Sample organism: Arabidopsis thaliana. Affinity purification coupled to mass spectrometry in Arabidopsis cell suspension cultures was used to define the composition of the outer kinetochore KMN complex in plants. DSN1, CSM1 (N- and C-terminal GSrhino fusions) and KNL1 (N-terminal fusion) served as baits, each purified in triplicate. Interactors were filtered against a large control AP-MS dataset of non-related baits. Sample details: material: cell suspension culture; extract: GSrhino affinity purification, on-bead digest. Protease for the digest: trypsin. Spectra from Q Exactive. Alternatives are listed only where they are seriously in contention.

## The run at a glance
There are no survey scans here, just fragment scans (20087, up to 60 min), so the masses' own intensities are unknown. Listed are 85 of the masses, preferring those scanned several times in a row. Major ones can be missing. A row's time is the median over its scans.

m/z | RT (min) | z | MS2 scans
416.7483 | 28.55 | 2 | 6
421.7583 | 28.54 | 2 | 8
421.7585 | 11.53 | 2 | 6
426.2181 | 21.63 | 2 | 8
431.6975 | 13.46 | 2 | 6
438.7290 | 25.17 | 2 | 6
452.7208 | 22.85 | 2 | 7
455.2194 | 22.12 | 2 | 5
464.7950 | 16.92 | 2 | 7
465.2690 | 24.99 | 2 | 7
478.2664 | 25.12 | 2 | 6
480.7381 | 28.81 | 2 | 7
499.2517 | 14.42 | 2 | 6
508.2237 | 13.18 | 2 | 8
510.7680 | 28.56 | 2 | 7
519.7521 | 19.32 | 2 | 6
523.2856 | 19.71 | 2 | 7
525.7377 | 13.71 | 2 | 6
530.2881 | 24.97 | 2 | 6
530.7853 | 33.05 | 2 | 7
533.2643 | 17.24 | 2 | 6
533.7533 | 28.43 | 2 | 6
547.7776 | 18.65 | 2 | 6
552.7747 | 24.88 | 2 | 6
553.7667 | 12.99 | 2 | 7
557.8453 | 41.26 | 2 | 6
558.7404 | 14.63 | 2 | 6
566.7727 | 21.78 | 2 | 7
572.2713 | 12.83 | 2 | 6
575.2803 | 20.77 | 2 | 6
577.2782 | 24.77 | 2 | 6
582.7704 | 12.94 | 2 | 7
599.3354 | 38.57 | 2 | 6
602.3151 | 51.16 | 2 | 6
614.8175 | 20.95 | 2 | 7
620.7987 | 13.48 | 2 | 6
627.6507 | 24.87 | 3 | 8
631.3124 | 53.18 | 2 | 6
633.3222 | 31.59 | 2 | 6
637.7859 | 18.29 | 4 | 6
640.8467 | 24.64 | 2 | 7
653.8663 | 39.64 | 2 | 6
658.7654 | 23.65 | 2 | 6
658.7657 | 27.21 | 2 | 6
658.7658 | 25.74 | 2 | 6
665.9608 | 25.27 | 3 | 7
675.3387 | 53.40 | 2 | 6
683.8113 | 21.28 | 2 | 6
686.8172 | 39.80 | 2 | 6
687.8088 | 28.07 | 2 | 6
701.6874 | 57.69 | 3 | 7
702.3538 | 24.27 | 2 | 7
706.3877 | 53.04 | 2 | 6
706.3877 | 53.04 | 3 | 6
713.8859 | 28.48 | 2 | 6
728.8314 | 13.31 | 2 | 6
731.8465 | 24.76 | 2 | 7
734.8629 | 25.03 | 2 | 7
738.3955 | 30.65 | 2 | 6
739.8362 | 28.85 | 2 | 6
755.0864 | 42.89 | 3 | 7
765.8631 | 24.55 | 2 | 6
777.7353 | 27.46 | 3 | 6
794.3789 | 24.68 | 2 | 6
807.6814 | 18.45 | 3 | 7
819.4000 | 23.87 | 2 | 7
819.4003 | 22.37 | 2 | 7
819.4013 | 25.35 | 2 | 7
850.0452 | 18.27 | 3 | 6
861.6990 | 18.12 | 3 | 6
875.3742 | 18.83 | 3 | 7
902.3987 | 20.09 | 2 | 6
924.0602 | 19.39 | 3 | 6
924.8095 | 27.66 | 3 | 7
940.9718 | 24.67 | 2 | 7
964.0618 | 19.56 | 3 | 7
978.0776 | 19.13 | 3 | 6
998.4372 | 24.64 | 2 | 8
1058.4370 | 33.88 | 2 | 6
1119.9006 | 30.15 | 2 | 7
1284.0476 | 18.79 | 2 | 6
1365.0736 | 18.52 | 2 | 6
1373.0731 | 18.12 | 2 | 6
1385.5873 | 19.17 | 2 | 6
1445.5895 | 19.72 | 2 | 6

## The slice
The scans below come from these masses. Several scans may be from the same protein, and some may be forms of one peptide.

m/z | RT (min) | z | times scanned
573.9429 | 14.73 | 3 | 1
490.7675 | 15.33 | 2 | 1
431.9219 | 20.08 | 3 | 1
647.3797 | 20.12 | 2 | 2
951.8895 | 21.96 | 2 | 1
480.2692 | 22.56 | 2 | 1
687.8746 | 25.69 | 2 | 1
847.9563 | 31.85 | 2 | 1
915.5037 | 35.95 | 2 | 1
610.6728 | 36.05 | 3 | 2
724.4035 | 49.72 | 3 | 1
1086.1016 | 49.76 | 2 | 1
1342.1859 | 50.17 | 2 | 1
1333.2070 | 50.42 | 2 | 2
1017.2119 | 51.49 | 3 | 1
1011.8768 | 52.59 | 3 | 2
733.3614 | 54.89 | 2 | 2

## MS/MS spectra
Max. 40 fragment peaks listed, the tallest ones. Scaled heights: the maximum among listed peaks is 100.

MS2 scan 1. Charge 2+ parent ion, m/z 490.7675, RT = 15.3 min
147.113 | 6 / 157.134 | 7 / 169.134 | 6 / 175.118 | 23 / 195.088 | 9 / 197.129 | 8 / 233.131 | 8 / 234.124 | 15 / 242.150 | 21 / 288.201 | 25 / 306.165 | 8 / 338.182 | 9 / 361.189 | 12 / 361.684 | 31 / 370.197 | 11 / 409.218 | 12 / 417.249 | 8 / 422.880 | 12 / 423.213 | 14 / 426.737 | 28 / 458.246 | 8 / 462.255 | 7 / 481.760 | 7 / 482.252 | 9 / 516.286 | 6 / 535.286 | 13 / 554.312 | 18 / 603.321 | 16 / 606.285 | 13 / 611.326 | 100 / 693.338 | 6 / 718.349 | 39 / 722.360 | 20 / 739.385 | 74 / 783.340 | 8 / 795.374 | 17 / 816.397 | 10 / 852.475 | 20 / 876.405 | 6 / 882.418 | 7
First choice: GALQGHELR - 0.99
From: Transducin/WD40 repeat-like superfamily protein (TWD40-2, F4KIH8)
Identified fragments: 175.12 = y1 | 195.09 = internal GH | 242.15 = b3 | 288.20 = y2 | 306.17 = y5++ | 361.19 = y6-H2O++ | 361.68 = y6-NH3++ | 370.20 = y6++ | 409.22 = b5-H2O | 417.25 = y3 | 426.74 = y7++ | 462.26 = y8++ | 481.76 = precursor-H2O++ | 482.25 = precursor-NH3++ | 554.31 = y4 | 611.33 = y5 | 693.34 = b7 | 722.36 = y6-NH3 | 739.39 = y6 | 852.48 = y7

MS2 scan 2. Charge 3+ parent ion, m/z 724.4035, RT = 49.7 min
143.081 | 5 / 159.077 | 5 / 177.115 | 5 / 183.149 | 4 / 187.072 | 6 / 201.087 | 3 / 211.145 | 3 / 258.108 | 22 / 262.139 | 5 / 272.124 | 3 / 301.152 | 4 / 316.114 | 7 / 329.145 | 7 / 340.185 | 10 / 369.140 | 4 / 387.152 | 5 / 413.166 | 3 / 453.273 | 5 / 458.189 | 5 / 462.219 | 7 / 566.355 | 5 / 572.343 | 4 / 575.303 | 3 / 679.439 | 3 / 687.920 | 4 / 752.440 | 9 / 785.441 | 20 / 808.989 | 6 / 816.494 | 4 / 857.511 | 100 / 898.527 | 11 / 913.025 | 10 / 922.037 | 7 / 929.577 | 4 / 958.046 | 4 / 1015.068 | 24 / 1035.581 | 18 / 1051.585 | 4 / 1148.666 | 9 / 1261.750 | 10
First choice: AADAEPLEILLHLPLLAEDK - 0.99
From: Ribosomal protein L7Ae/L30e/S12e/Gadd45 family protein (At5g20160, F4K455)
Identified fragments: 143.08 = b2 | 159.08 = internal AD-CO | 183.15 = internal PL-CO | 187.07 = internal AD | 201.09 = internal AE | 211.15 = internal PL | 258.11 = b3 | 262.14 = y2 | 301.15 = a4 | 316.11 = internal DAE | 329.15 = b4 | 340.19 = internal EPL | 387.15 = internal ADAE | 413.17 = internal DAEP | 453.27 = internal PLEI | 458.19 = b5 | 462.22 = y4 | 566.36 = internal PLEIL | 575.30 = y5 | 679.44 = internal PLEILL | 687.92 = y12++ | 752.44 = y13++ | 785.44 = y7 | 808.99 = y14++ | 857.51 = y15++ | 898.53 = y8 | 913.03 = y16-H2O++ | 922.04 = y16++ | 1015.07 = y18++ | 1035.58 = y9 | 1148.67 = y10 | 1261.75 = y11

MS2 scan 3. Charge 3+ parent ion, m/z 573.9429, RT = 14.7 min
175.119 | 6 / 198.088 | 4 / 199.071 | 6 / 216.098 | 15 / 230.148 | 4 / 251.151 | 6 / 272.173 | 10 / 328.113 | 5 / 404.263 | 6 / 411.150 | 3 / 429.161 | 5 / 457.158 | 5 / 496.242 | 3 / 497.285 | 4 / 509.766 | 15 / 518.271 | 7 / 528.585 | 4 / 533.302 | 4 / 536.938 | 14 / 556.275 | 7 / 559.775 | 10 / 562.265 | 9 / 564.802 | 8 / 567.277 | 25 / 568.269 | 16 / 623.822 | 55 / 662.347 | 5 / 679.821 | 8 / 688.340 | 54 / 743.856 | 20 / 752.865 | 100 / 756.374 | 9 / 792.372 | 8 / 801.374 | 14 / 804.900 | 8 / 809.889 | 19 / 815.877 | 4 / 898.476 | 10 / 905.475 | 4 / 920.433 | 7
First choice: TNEEIDREAEETRK - 0.99
From: Uncharacterized protein (Q8L937)
Identified fragments: 198.09 = b2-H2O | 199.07 = b2-NH3 | 216.10 = b2 | 328.11 = b3-NH3 | 404.26 = y3 | 457.16 = b4-NH3 | 509.77 = y8++ | 533.30 = y4 | 567.28 = y9++ | 568.27 = precursor-NH3+++ | 623.82 = y10++ | 662.35 = y5 | 679.82 = y11-NH3++ | 688.34 = y11++ | 743.86 = y12-H2O++ | 752.87 = y12++ | 801.37 = y13-NH3++ | 809.89 = y13++

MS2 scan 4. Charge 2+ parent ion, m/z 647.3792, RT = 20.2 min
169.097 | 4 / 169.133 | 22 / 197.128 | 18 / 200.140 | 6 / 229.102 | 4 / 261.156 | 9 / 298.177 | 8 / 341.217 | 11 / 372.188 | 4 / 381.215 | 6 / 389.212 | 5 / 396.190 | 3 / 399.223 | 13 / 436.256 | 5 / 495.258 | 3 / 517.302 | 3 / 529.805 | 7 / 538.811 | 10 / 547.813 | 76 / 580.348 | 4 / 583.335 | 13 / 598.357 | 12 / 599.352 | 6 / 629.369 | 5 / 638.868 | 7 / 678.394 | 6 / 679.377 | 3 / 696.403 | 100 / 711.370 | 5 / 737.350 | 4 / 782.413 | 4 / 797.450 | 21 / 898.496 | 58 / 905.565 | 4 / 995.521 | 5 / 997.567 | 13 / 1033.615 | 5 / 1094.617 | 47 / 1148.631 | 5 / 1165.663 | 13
First choice: KAPVTTPPLQNK - 0.99
From: AT5g04600/T32M21_200 (T32M21_200, Q9LZ65)
Identified fragments: 169.10 = internal AP | 169.13 = internal PV-CO | 197.13 = internal PV | 200.14 = b2 | 261.16 = y2 | 298.18 = internal PVT | 372.19 = y3-NH3 | 389.21 = y3 | 399.22 = y7++ | 436.26 = internal PPLQ | 517.30 = b10++ | 538.81 = y10-H2O++ | 547.81 = y10++ | 580.35 = b6-H2O | 583.34 = y11++ | 598.36 = b6 | 599.35 = y5 | 638.87 = precursor-NH3++ | 678.39 = b7-NH3 | 679.38 = y6-NH3 | 696.40 = y6 | 797.45 = y7 | 898.50 = y8 | 997.57 = y9 | 1033.62 = b10 | 1094.62 = y10 | 1148.63 = y11-NH3 | 1165.66 = y11

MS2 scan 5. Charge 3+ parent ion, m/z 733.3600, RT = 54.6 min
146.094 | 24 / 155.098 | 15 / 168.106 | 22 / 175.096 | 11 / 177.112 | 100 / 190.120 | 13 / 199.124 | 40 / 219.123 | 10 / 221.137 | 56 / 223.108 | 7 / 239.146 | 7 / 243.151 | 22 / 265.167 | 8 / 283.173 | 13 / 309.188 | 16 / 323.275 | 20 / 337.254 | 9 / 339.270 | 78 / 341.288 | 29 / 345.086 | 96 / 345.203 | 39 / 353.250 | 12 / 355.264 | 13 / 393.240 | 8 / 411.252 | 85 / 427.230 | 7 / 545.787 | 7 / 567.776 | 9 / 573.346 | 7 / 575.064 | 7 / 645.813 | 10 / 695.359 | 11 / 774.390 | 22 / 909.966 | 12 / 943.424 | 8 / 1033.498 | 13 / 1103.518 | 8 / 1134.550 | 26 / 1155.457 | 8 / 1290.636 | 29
First choice: no confident match

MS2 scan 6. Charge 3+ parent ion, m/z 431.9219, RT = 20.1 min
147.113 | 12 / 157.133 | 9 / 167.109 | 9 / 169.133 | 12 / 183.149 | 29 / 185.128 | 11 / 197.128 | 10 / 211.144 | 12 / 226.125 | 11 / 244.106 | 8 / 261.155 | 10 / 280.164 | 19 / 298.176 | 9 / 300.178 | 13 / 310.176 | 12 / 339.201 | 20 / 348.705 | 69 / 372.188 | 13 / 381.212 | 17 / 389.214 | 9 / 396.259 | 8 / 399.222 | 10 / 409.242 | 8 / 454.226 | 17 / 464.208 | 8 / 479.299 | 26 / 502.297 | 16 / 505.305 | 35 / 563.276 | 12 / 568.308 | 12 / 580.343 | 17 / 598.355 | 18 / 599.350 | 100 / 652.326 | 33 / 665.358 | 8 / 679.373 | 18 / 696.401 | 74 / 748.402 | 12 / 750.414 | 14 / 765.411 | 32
Same neutral mass as scan 4, at another charge and at about the same time. The peaks in common include that scan's b6, y2, y3, y5 and y6.
First choice: KAPVTTPPLQNK - 0.99
From: AT5g04600/T32M21_200 (T32M21_200, Q9LZ65)
Identified fragments: 147.11 = y1 | 169.13 = internal PV-CO | 183.15 = internal PL-CO | 197.13 = internal PV | 211.14 = internal PL | 261.16 = y2 | 280.16 = b3-NH3 | 298.18 = internal PVT | 300.18 = y5++ | 339.20 = b7-H2O++ | 348.71 = y6++ | 372.19 = y3-NH3 | 389.21 = y3 | 396.26 = b4 | 399.22 = internal PVTT | 409.24 = internal TPPL | 479.30 = b5-H2O | 502.30 = y4 | 580.34 = b6-H2O | 598.36 = b6 | 599.35 = y5 | 679.37 = y6-NH3 | 696.40 = y6

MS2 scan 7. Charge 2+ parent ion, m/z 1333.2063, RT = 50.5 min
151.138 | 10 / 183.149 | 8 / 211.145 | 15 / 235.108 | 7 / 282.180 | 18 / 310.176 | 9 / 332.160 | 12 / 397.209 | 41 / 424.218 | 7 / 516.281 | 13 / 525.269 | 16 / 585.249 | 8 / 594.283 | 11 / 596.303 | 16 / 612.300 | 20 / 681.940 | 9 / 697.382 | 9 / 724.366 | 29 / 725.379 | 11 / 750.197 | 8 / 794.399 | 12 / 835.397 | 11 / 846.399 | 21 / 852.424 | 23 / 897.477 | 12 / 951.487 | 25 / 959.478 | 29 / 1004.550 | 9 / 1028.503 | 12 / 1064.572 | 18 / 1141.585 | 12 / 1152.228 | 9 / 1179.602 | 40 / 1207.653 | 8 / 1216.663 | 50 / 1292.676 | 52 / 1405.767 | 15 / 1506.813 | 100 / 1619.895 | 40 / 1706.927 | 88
First choice: AYPLADSQLSITILDLVQQATNYK - 0.99
From: Ribosomal protein L7Ae/L30e/S12e/Gadd45 family protein (At5g20160, F4K455)
Identified fragments: 183.15 = internal PL-CO | 211.15 = internal PL | 235.11 = b2 | 282.18 = internal PLA | 310.18 = y2 | 332.16 = b3 | 397.21 = internal PLAD | 424.22 = y3 | 516.28 = b5 | 525.27 = y4 | 596.30 = y5 | 612.30 = internal PLADSQ | 724.37 = y6 | 835.40 = y7-NH3 | 846.40 = b8 | 852.42 = y7 | 951.49 = y8 | 959.48 = b9 | 1028.50 = b10-H2O | 1064.57 = y9 | 1141.59 = b11-H2O | 1179.60 = y10 | 1207.65 = y22-NH3++ | 1292.68 = y11 | 1405.77 = y12 | 1506.81 = y13 | 1619.90 = y14 | 1706.93 = y15

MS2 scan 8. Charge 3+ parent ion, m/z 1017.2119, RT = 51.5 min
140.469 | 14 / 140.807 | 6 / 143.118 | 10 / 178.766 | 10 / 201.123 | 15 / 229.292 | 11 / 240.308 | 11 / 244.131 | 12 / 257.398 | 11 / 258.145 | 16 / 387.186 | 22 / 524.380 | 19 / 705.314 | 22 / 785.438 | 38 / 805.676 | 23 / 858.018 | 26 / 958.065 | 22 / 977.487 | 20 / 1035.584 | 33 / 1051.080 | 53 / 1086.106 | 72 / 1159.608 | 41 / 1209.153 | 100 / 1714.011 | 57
First choice: GISEFVVM(ox)AADAEPLEILLHLPLLAEDK - 0.90
From: Ribosomal protein L7Ae/L30e/S12e/Gadd45 family protein (At5g20160, F4K455)
Identified fragments: 143.12 = a2 | 201.12 = internal IS | 244.13 = y2-H2O | 258.15 = b3 | 387.19 = b4 | 785.44 = y7 | 1035.58 = y9 | 1086.11 = y20++ | 1159.61 = y21++ | 1209.15 = y22++ | 1714.01 = y15

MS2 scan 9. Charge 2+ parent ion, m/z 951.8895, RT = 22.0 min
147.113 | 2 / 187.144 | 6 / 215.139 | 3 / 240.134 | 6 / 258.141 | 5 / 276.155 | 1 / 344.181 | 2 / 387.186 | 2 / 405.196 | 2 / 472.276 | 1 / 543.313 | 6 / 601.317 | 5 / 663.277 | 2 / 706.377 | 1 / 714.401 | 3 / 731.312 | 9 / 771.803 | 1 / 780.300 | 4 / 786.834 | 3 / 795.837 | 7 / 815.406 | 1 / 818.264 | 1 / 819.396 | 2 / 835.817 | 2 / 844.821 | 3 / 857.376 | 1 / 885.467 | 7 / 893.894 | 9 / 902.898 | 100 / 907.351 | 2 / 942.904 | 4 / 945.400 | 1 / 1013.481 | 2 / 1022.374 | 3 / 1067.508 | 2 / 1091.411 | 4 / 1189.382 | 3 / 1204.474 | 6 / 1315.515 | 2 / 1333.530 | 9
First choice: TIEKEIS(ph)DDEEEEEK - 0.99
From: Heat shock protein 90-2 (HSP90-2, P55737) (or a close relative)
Identified fragments: 147.11 = y1 | 187.14 = a2 | 215.14 = b2 | 258.14 = y2-H2O | 276.16 = y2 | 344.18 = b3 | 387.19 = y3-H2O | 405.20 = y3 | 472.28 = b4 | 601.32 = b5 | 663.28 = y5 | 714.40 = b6 | 731.31 = y12-H3PO4++ | 780.30 = y12++ | 795.84 = y13-H3PO4++ | 835.82 = y13-H2O++ | 844.82 = y13++ | 902.90 = precursor-H3PO4++ | 907.35 = y7 | 1013.48 = b9-H3PO4 | 1022.37 = y8 | 1189.38 = y9 | 1204.47 = y10-H3PO4 | 1333.53 = y11-H3PO4

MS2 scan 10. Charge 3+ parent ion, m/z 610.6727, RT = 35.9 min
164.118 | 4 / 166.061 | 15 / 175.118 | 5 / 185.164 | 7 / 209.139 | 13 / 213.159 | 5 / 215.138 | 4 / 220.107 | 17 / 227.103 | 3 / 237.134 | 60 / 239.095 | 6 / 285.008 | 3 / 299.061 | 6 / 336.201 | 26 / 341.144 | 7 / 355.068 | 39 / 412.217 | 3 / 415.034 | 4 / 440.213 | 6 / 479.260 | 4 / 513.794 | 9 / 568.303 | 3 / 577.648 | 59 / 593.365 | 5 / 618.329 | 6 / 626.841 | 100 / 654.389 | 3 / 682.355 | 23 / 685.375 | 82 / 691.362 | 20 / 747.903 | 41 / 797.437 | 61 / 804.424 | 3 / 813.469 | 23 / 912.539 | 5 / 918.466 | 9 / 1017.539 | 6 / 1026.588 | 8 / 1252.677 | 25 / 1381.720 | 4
First choice: VHVIEPENVKPNLWR - 0.99
From: AT5g04600/T32M21_200 (T32M21_200, Q9LZ65)
Identified fragments: 175.12 = y1 | 185.16 = internal VI-CO | 209.14 = a2 | 213.16 = internal VI | 227.10 = internal EP | 237.13 = b2 | 336.20 = b3 | 341.14 = internal PEN | 440.21 = internal PENV | 479.26 = internal HVIE | 513.79 = y8++ | 568.30 = internal PENVK | 577.65 = y14+++ | 618.33 = y10-NH3++ | 626.84 = y10++ | 682.36 = y11-H2O++ | 685.38 = y5 | 691.36 = y11++ | 747.90 = y12++ | 797.44 = y13++ | 804.42 = b7 | 813.47 = y6 | 912.54 = y7 | 918.47 = b8 | 1017.54 = b9 | 1026.59 = y8 | 1252.68 = y10 | 1381.72 = y11

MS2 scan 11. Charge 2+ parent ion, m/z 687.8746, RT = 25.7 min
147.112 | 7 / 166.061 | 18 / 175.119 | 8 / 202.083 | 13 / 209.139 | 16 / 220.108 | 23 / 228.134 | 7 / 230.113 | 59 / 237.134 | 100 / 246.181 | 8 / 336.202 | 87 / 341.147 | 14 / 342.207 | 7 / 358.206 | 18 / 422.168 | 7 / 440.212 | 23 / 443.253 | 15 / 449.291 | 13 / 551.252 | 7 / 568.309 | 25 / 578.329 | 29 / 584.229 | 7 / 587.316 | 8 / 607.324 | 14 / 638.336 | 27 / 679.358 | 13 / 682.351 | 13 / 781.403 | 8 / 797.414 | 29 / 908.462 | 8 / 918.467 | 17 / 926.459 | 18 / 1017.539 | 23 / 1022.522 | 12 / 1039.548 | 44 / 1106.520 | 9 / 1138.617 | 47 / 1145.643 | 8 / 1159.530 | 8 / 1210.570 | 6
Compared with scan 10, this peptide measures about 455.26 Da lighter. Recurring here: scan 10's b2, b3, b8 and b9. Moved by the same mass: scan 10's y5 to 230.11 (y2 here), y6 to 358.21 (y3 here), y10 to 797.41 (y7 here), y11 to 926.46 (y8 here).
First choice: VHVIEPENVKPN - 0.99
From: AT5g04600/T32M21_200 (T32M21_200, Q9LZ65)
Identified fragments: 209.14 = a2 | 230.11 = y2 | 237.13 = b2 | 336.20 = b3 | 341.15 = internal PEN | 358.21 = y3 | 440.21 = internal PENV | 449.29 = b4 | 568.31 = internal PENVK | 578.33 = b5 | 638.34 = y11++ | 679.36 = precursor-NH3++ | 682.35 = y6-H2O | 797.41 = y7 | 908.46 = y8-H2O | 918.47 = b8 | 926.46 = y8 | 1017.54 = b9 | 1022.52 = y9-NH3 | 1039.55 = y9 | 1138.62 = y10 | 1145.64 = b10

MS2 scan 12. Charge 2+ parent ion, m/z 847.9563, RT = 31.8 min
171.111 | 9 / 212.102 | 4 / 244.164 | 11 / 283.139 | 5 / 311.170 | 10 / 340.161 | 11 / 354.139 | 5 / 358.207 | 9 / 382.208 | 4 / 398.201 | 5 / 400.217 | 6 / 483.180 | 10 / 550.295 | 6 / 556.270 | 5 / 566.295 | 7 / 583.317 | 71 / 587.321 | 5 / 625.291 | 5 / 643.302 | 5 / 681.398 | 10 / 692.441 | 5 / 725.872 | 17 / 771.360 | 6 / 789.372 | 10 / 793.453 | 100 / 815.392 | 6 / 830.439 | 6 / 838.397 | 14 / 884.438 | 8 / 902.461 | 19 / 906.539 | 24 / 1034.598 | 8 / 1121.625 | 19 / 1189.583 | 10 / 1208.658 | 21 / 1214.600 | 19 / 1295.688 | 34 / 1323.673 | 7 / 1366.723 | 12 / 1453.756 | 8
First choice: VAASASSSQLPLPQNPK - 0.99
From: AT5g04600/T32M21_200 (T32M21_200, Q9LZ65)
Identified fragments: 171.11 = b2 | 212.10 = internal NP | 244.16 = y2 | 311.17 = b4-H2O | 340.16 = internal PQN | 358.21 = y3 | 382.21 = b5-H2O | 400.22 = b5 | 550.30 = internal PLPQN | 556.27 = b7-H2O | 566.30 = y5-NH3 | 583.32 = y5 | 643.30 = b8-H2O | 771.36 = b9-H2O | 789.37 = b9 | 793.45 = y7 | 884.44 = b10-H2O | 902.46 = b10 | 906.54 = y8 | 1034.60 = y9 | 1121.63 = y10 | 1208.66 = y11 | 1295.69 = y12 | 1366.72 = y13 | 1453.76 = y14

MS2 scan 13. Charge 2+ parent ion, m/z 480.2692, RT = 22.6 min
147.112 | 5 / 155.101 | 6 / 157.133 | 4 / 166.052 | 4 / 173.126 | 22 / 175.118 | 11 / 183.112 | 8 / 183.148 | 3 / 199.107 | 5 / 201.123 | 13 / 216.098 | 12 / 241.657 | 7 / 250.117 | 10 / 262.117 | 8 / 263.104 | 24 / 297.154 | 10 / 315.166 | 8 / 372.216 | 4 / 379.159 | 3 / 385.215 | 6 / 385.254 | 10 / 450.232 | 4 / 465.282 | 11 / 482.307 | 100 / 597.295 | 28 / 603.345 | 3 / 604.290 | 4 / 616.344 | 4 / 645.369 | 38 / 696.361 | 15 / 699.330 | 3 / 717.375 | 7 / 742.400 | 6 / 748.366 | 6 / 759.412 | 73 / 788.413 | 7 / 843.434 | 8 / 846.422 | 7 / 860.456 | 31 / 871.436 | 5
First choice: VTNYPPIR - 0.99
From: Transducin/WD40 repeat-like superfamily protein (TWD40-2, F4KIH8)
Identified fragments: 173.13 = a2 | 175.12 = y1 | 183.11 = b2-H2O | 201.12 = b2 | 216.10 = internal TN | 241.66 = y4++ | 297.15 = b3-H2O | 315.17 = b3 | 379.16 = internal TNY | 385.25 = y3 | 465.28 = y4-NH3 | 482.31 = y4 | 645.37 = y5 | 759.41 = y6 | 843.43 = y7-NH3 | 860.46 = y7

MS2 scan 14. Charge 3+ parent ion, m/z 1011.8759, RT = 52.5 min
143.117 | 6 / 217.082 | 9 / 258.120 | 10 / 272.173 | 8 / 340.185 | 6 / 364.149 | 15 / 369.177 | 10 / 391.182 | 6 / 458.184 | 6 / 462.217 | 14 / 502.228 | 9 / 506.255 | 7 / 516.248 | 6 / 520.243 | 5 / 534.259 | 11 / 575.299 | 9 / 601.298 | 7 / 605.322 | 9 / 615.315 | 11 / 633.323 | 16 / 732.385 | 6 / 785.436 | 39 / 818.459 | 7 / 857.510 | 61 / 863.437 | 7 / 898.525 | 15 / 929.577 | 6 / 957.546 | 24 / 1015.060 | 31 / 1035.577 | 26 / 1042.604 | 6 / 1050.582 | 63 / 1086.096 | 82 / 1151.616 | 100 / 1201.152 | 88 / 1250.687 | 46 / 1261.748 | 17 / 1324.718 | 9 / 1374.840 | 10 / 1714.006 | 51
Compared with scan 8, this peptide measures about 16.01 Da lighter. The peaks in common include that scan's y7, y9, y15 and y20++. Shifted by that mass, divided by the ion's charge: scan 8's y21++ to 1151.62, y22++ to 1201.15.
First choice: GISEFVVMAADAEPLEILLHLPLLAEDK - 0.99
From: Ribosomal protein L7Ae/L30e/S12e/Gadd45 family protein (At5g20160, F4K455)
Identified fragments: 143.12 = a2 | 217.08 = internal SE | 340.19 = internal EPL | 364.15 = internal SEF | 369.18 = b4-H2O | 391.18 = y3 | 462.22 = y4 | 506.26 = a5 | 516.25 = b5-H2O | 534.26 = b5 | 575.30 = y5 | 615.32 = b6-H2O | 633.32 = b6 | 732.39 = b7 | 785.44 = y7 | 857.51 = y15++ | 863.44 = b8 | 898.53 = y8 | 957.55 = y17++ | 1015.06 = y18++ | 1035.58 = y9 | 1050.58 = y19++ | 1086.10 = y20++ | 1151.62 = y21++ | 1201.15 = y22++ | 1250.69 = y23++ | 1261.75 = y11 | 1374.84 = y12 | 1714.01 = y15

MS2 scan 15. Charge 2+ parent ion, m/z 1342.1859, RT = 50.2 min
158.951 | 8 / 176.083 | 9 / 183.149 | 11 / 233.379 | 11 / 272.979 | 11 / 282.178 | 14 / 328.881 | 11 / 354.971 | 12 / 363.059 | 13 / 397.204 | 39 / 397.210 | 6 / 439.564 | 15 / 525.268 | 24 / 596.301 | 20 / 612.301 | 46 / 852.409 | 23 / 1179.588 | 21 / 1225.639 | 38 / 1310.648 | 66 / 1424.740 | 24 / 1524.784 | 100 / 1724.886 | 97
First choice: AYPLADSQLSITIMDLVQQATNYK - 0.90
From: a variant or close relative of Ribosomal protein L7Ae/L30e/S12e/Gadd45 family protein (At5g20160, F4K455)
Identified fragments: 282.18 = internal PLA | 397.21 = internal PLAD | 525.27 = y4 | 596.30 = y5 | 612.30 = internal PLADSQ | 852.41 = y7 | 1179.59 = y10 | 1310.65 = y11 | 1524.78 = y13 | 1724.89 = y15

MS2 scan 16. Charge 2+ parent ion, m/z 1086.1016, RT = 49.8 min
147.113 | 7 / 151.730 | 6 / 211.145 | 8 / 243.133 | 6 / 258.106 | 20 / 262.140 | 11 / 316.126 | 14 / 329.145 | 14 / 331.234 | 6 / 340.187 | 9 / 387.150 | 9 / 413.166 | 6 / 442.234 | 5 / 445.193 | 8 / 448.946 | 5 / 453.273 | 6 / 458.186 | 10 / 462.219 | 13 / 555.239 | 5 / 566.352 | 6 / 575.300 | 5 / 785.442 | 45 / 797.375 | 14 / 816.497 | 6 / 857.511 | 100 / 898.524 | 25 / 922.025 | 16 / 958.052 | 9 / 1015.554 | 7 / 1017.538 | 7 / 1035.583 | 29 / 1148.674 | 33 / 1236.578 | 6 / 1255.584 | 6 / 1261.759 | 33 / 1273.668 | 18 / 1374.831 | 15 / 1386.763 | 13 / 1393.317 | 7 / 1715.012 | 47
Same neutral mass as scan 2, at another charge and at about the same time. Recurring here: that scan's y5, y7, y8, y9, y10, y11, y15++ and y16++.
First choice: AADAEPLEILLHLPLLAEDK - 0.99
From: Ribosomal protein L7Ae/L30e/S12e/Gadd45 family protein (At5g20160, F4K455)
Identified fragments: 147.11 = y1 | 211.15 = internal PL | 243.13 = internal LE | 258.11 = b3 | 262.14 = y2 | 329.15 = b4 | 340.19 = internal EPL | 387.15 = internal ADAE | 413.17 = internal DAEP | 445.19 = y4-NH3 | 453.27 = internal PLEI | 458.19 = b5 | 462.22 = y4 | 555.24 = b6 | 566.35 = internal PLEIL | 575.30 = y5 | 785.44 = y7 | 797.38 = b8 | 857.51 = y15++ | 898.52 = y8 | 922.03 = y16++ | 1035.58 = y9 | 1148.67 = y10 | 1261.76 = y11 | 1273.67 = b12 | 1374.83 = y12 | 1386.76 = b13

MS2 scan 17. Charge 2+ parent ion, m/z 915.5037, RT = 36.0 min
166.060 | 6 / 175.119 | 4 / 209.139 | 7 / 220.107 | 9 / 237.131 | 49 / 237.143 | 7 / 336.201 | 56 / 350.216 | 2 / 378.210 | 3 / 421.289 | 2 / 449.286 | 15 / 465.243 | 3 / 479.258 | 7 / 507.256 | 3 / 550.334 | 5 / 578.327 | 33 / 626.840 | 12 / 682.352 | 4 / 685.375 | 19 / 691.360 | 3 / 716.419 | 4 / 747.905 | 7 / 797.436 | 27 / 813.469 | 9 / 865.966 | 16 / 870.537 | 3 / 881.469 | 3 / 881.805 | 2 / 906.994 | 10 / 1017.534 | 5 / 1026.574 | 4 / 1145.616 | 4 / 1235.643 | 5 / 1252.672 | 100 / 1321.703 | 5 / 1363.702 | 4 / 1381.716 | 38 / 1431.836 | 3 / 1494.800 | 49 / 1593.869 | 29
The same neutral mass as scan 10, at another charge and at about the same time. Shared peaks include scan 10's y6, y8, y10, y10++, y11, y11++, y12++ and y13++.
First choice: VHVIEPENVKPNLWR - 0.99
From: AT5g04600/T32M21_200 (T32M21_200, Q9LZ65)
Identified fragments: 175.12 = y1 | 209.14 = a2 | 237.13 = b2 | 336.20 = b3 | 350.22 = internal HVI | 421.29 = a4 | 449.29 = b4 | 479.26 = internal HVIE | 550.33 = a5 | 578.33 = b5 | 626.84 = y10++ | 682.35 = y11-H2O++ | 685.38 = y5 | 691.36 = y11++ | 747.91 = y12++ | 797.44 = y13++ | 813.47 = y6 | 865.97 = y14++ | 906.99 = precursor-NH3++ | 1017.53 = b9 | 1026.57 = y8 | 1145.62 = b10 | 1235.64 = y10-NH3 | 1252.67 = y10 | 1363.70 = y11-H2O | 1381.72 = y11 | 1494.80 = y12 | 1593.87 = y13

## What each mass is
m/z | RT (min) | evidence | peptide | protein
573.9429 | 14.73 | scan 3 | TNEEIDREAEETRK | Uncharacterized protein (Q8L937)
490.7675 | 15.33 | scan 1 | GALQGHELR | TWD40-2
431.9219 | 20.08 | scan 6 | KAPVTTPPLQNK | AT5g04600/T32M21_200 (Q9LZ65)
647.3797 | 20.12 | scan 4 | KAPVTTPPLQNK | AT5g04600/T32M21_200 (Q9LZ65)
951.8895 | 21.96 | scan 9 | TIEKEIS(ph)DDEEEEEK | HSP90-2 (or a close relative)
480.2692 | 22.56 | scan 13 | VTNYPPIR | TWD40-2
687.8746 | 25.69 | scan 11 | VHVIEPENVKPN | AT5g04600/T32M21_200 (Q9LZ65)
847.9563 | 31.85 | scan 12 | VAASASSSQLPLPQNPK | AT5g04600/T32M21_200 (Q9LZ65)
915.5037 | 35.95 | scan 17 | VHVIEPENVKPNLWR | AT5g04600/T32M21_200 (Q9LZ65)
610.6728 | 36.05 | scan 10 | VHVIEPENVKPNLWR | AT5g04600/T32M21_200 (Q9LZ65)
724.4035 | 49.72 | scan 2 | AADAEPLEILLHLPLLAEDK | Ribosomal protein L7Ae/L30e/S12e/Gadd45 family protein (F4K455)
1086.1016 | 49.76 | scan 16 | AADAEPLEILLHLPLLAEDK | Ribosomal protein L7Ae/L30e/S12e/Gadd45 family protein (F4K455)
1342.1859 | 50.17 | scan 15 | AYPLADSQLSITIMDLVQQATNYK | a variant or close relative of Ribosomal protein L7Ae/L30e/S12e/Gadd45 family protein (F4K455)
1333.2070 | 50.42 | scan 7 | AYPLADSQLSITILDLVQQATNYK | Ribosomal protein L7Ae/L30e/S12e/Gadd45 family protein (F4K455)
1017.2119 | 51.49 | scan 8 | GISEFVVM(ox)AADAEPLEILLHLPLLAEDK | Ribosomal protein L7Ae/L30e/S12e/Gadd45 family protein (F4K455)
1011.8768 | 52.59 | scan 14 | GISEFVVMAADAEPLEILLHLPLLAEDK | Ribosomal protein L7Ae/L30e/S12e/Gadd45 family protein (F4K455)
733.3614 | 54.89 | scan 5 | unlabelled | -

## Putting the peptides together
- Scans 1 and 13: 2 peptides of Transducin/WD40 repeat-like superfamily protein (TWD40-2, F4KIH8). These scans cover residues 1046-1054 and 1359-1366 of its 1377 residues.
- Scans 2, 7, 8, 14, 15 and 16: 4 peptides of Ribosomal protein L7Ae/L30e/S12e/Gadd45 family protein (At5g20160, F4K455) or of its close relatives.
- Scans 4, 6, 10, 11, 12 and 17: 4 peptides of AT5g04600/T32M21_200 (T32M21_200, Q9LZ65). These scans cover residues 16-32, 47-58 and 133-147 of its 222 residues.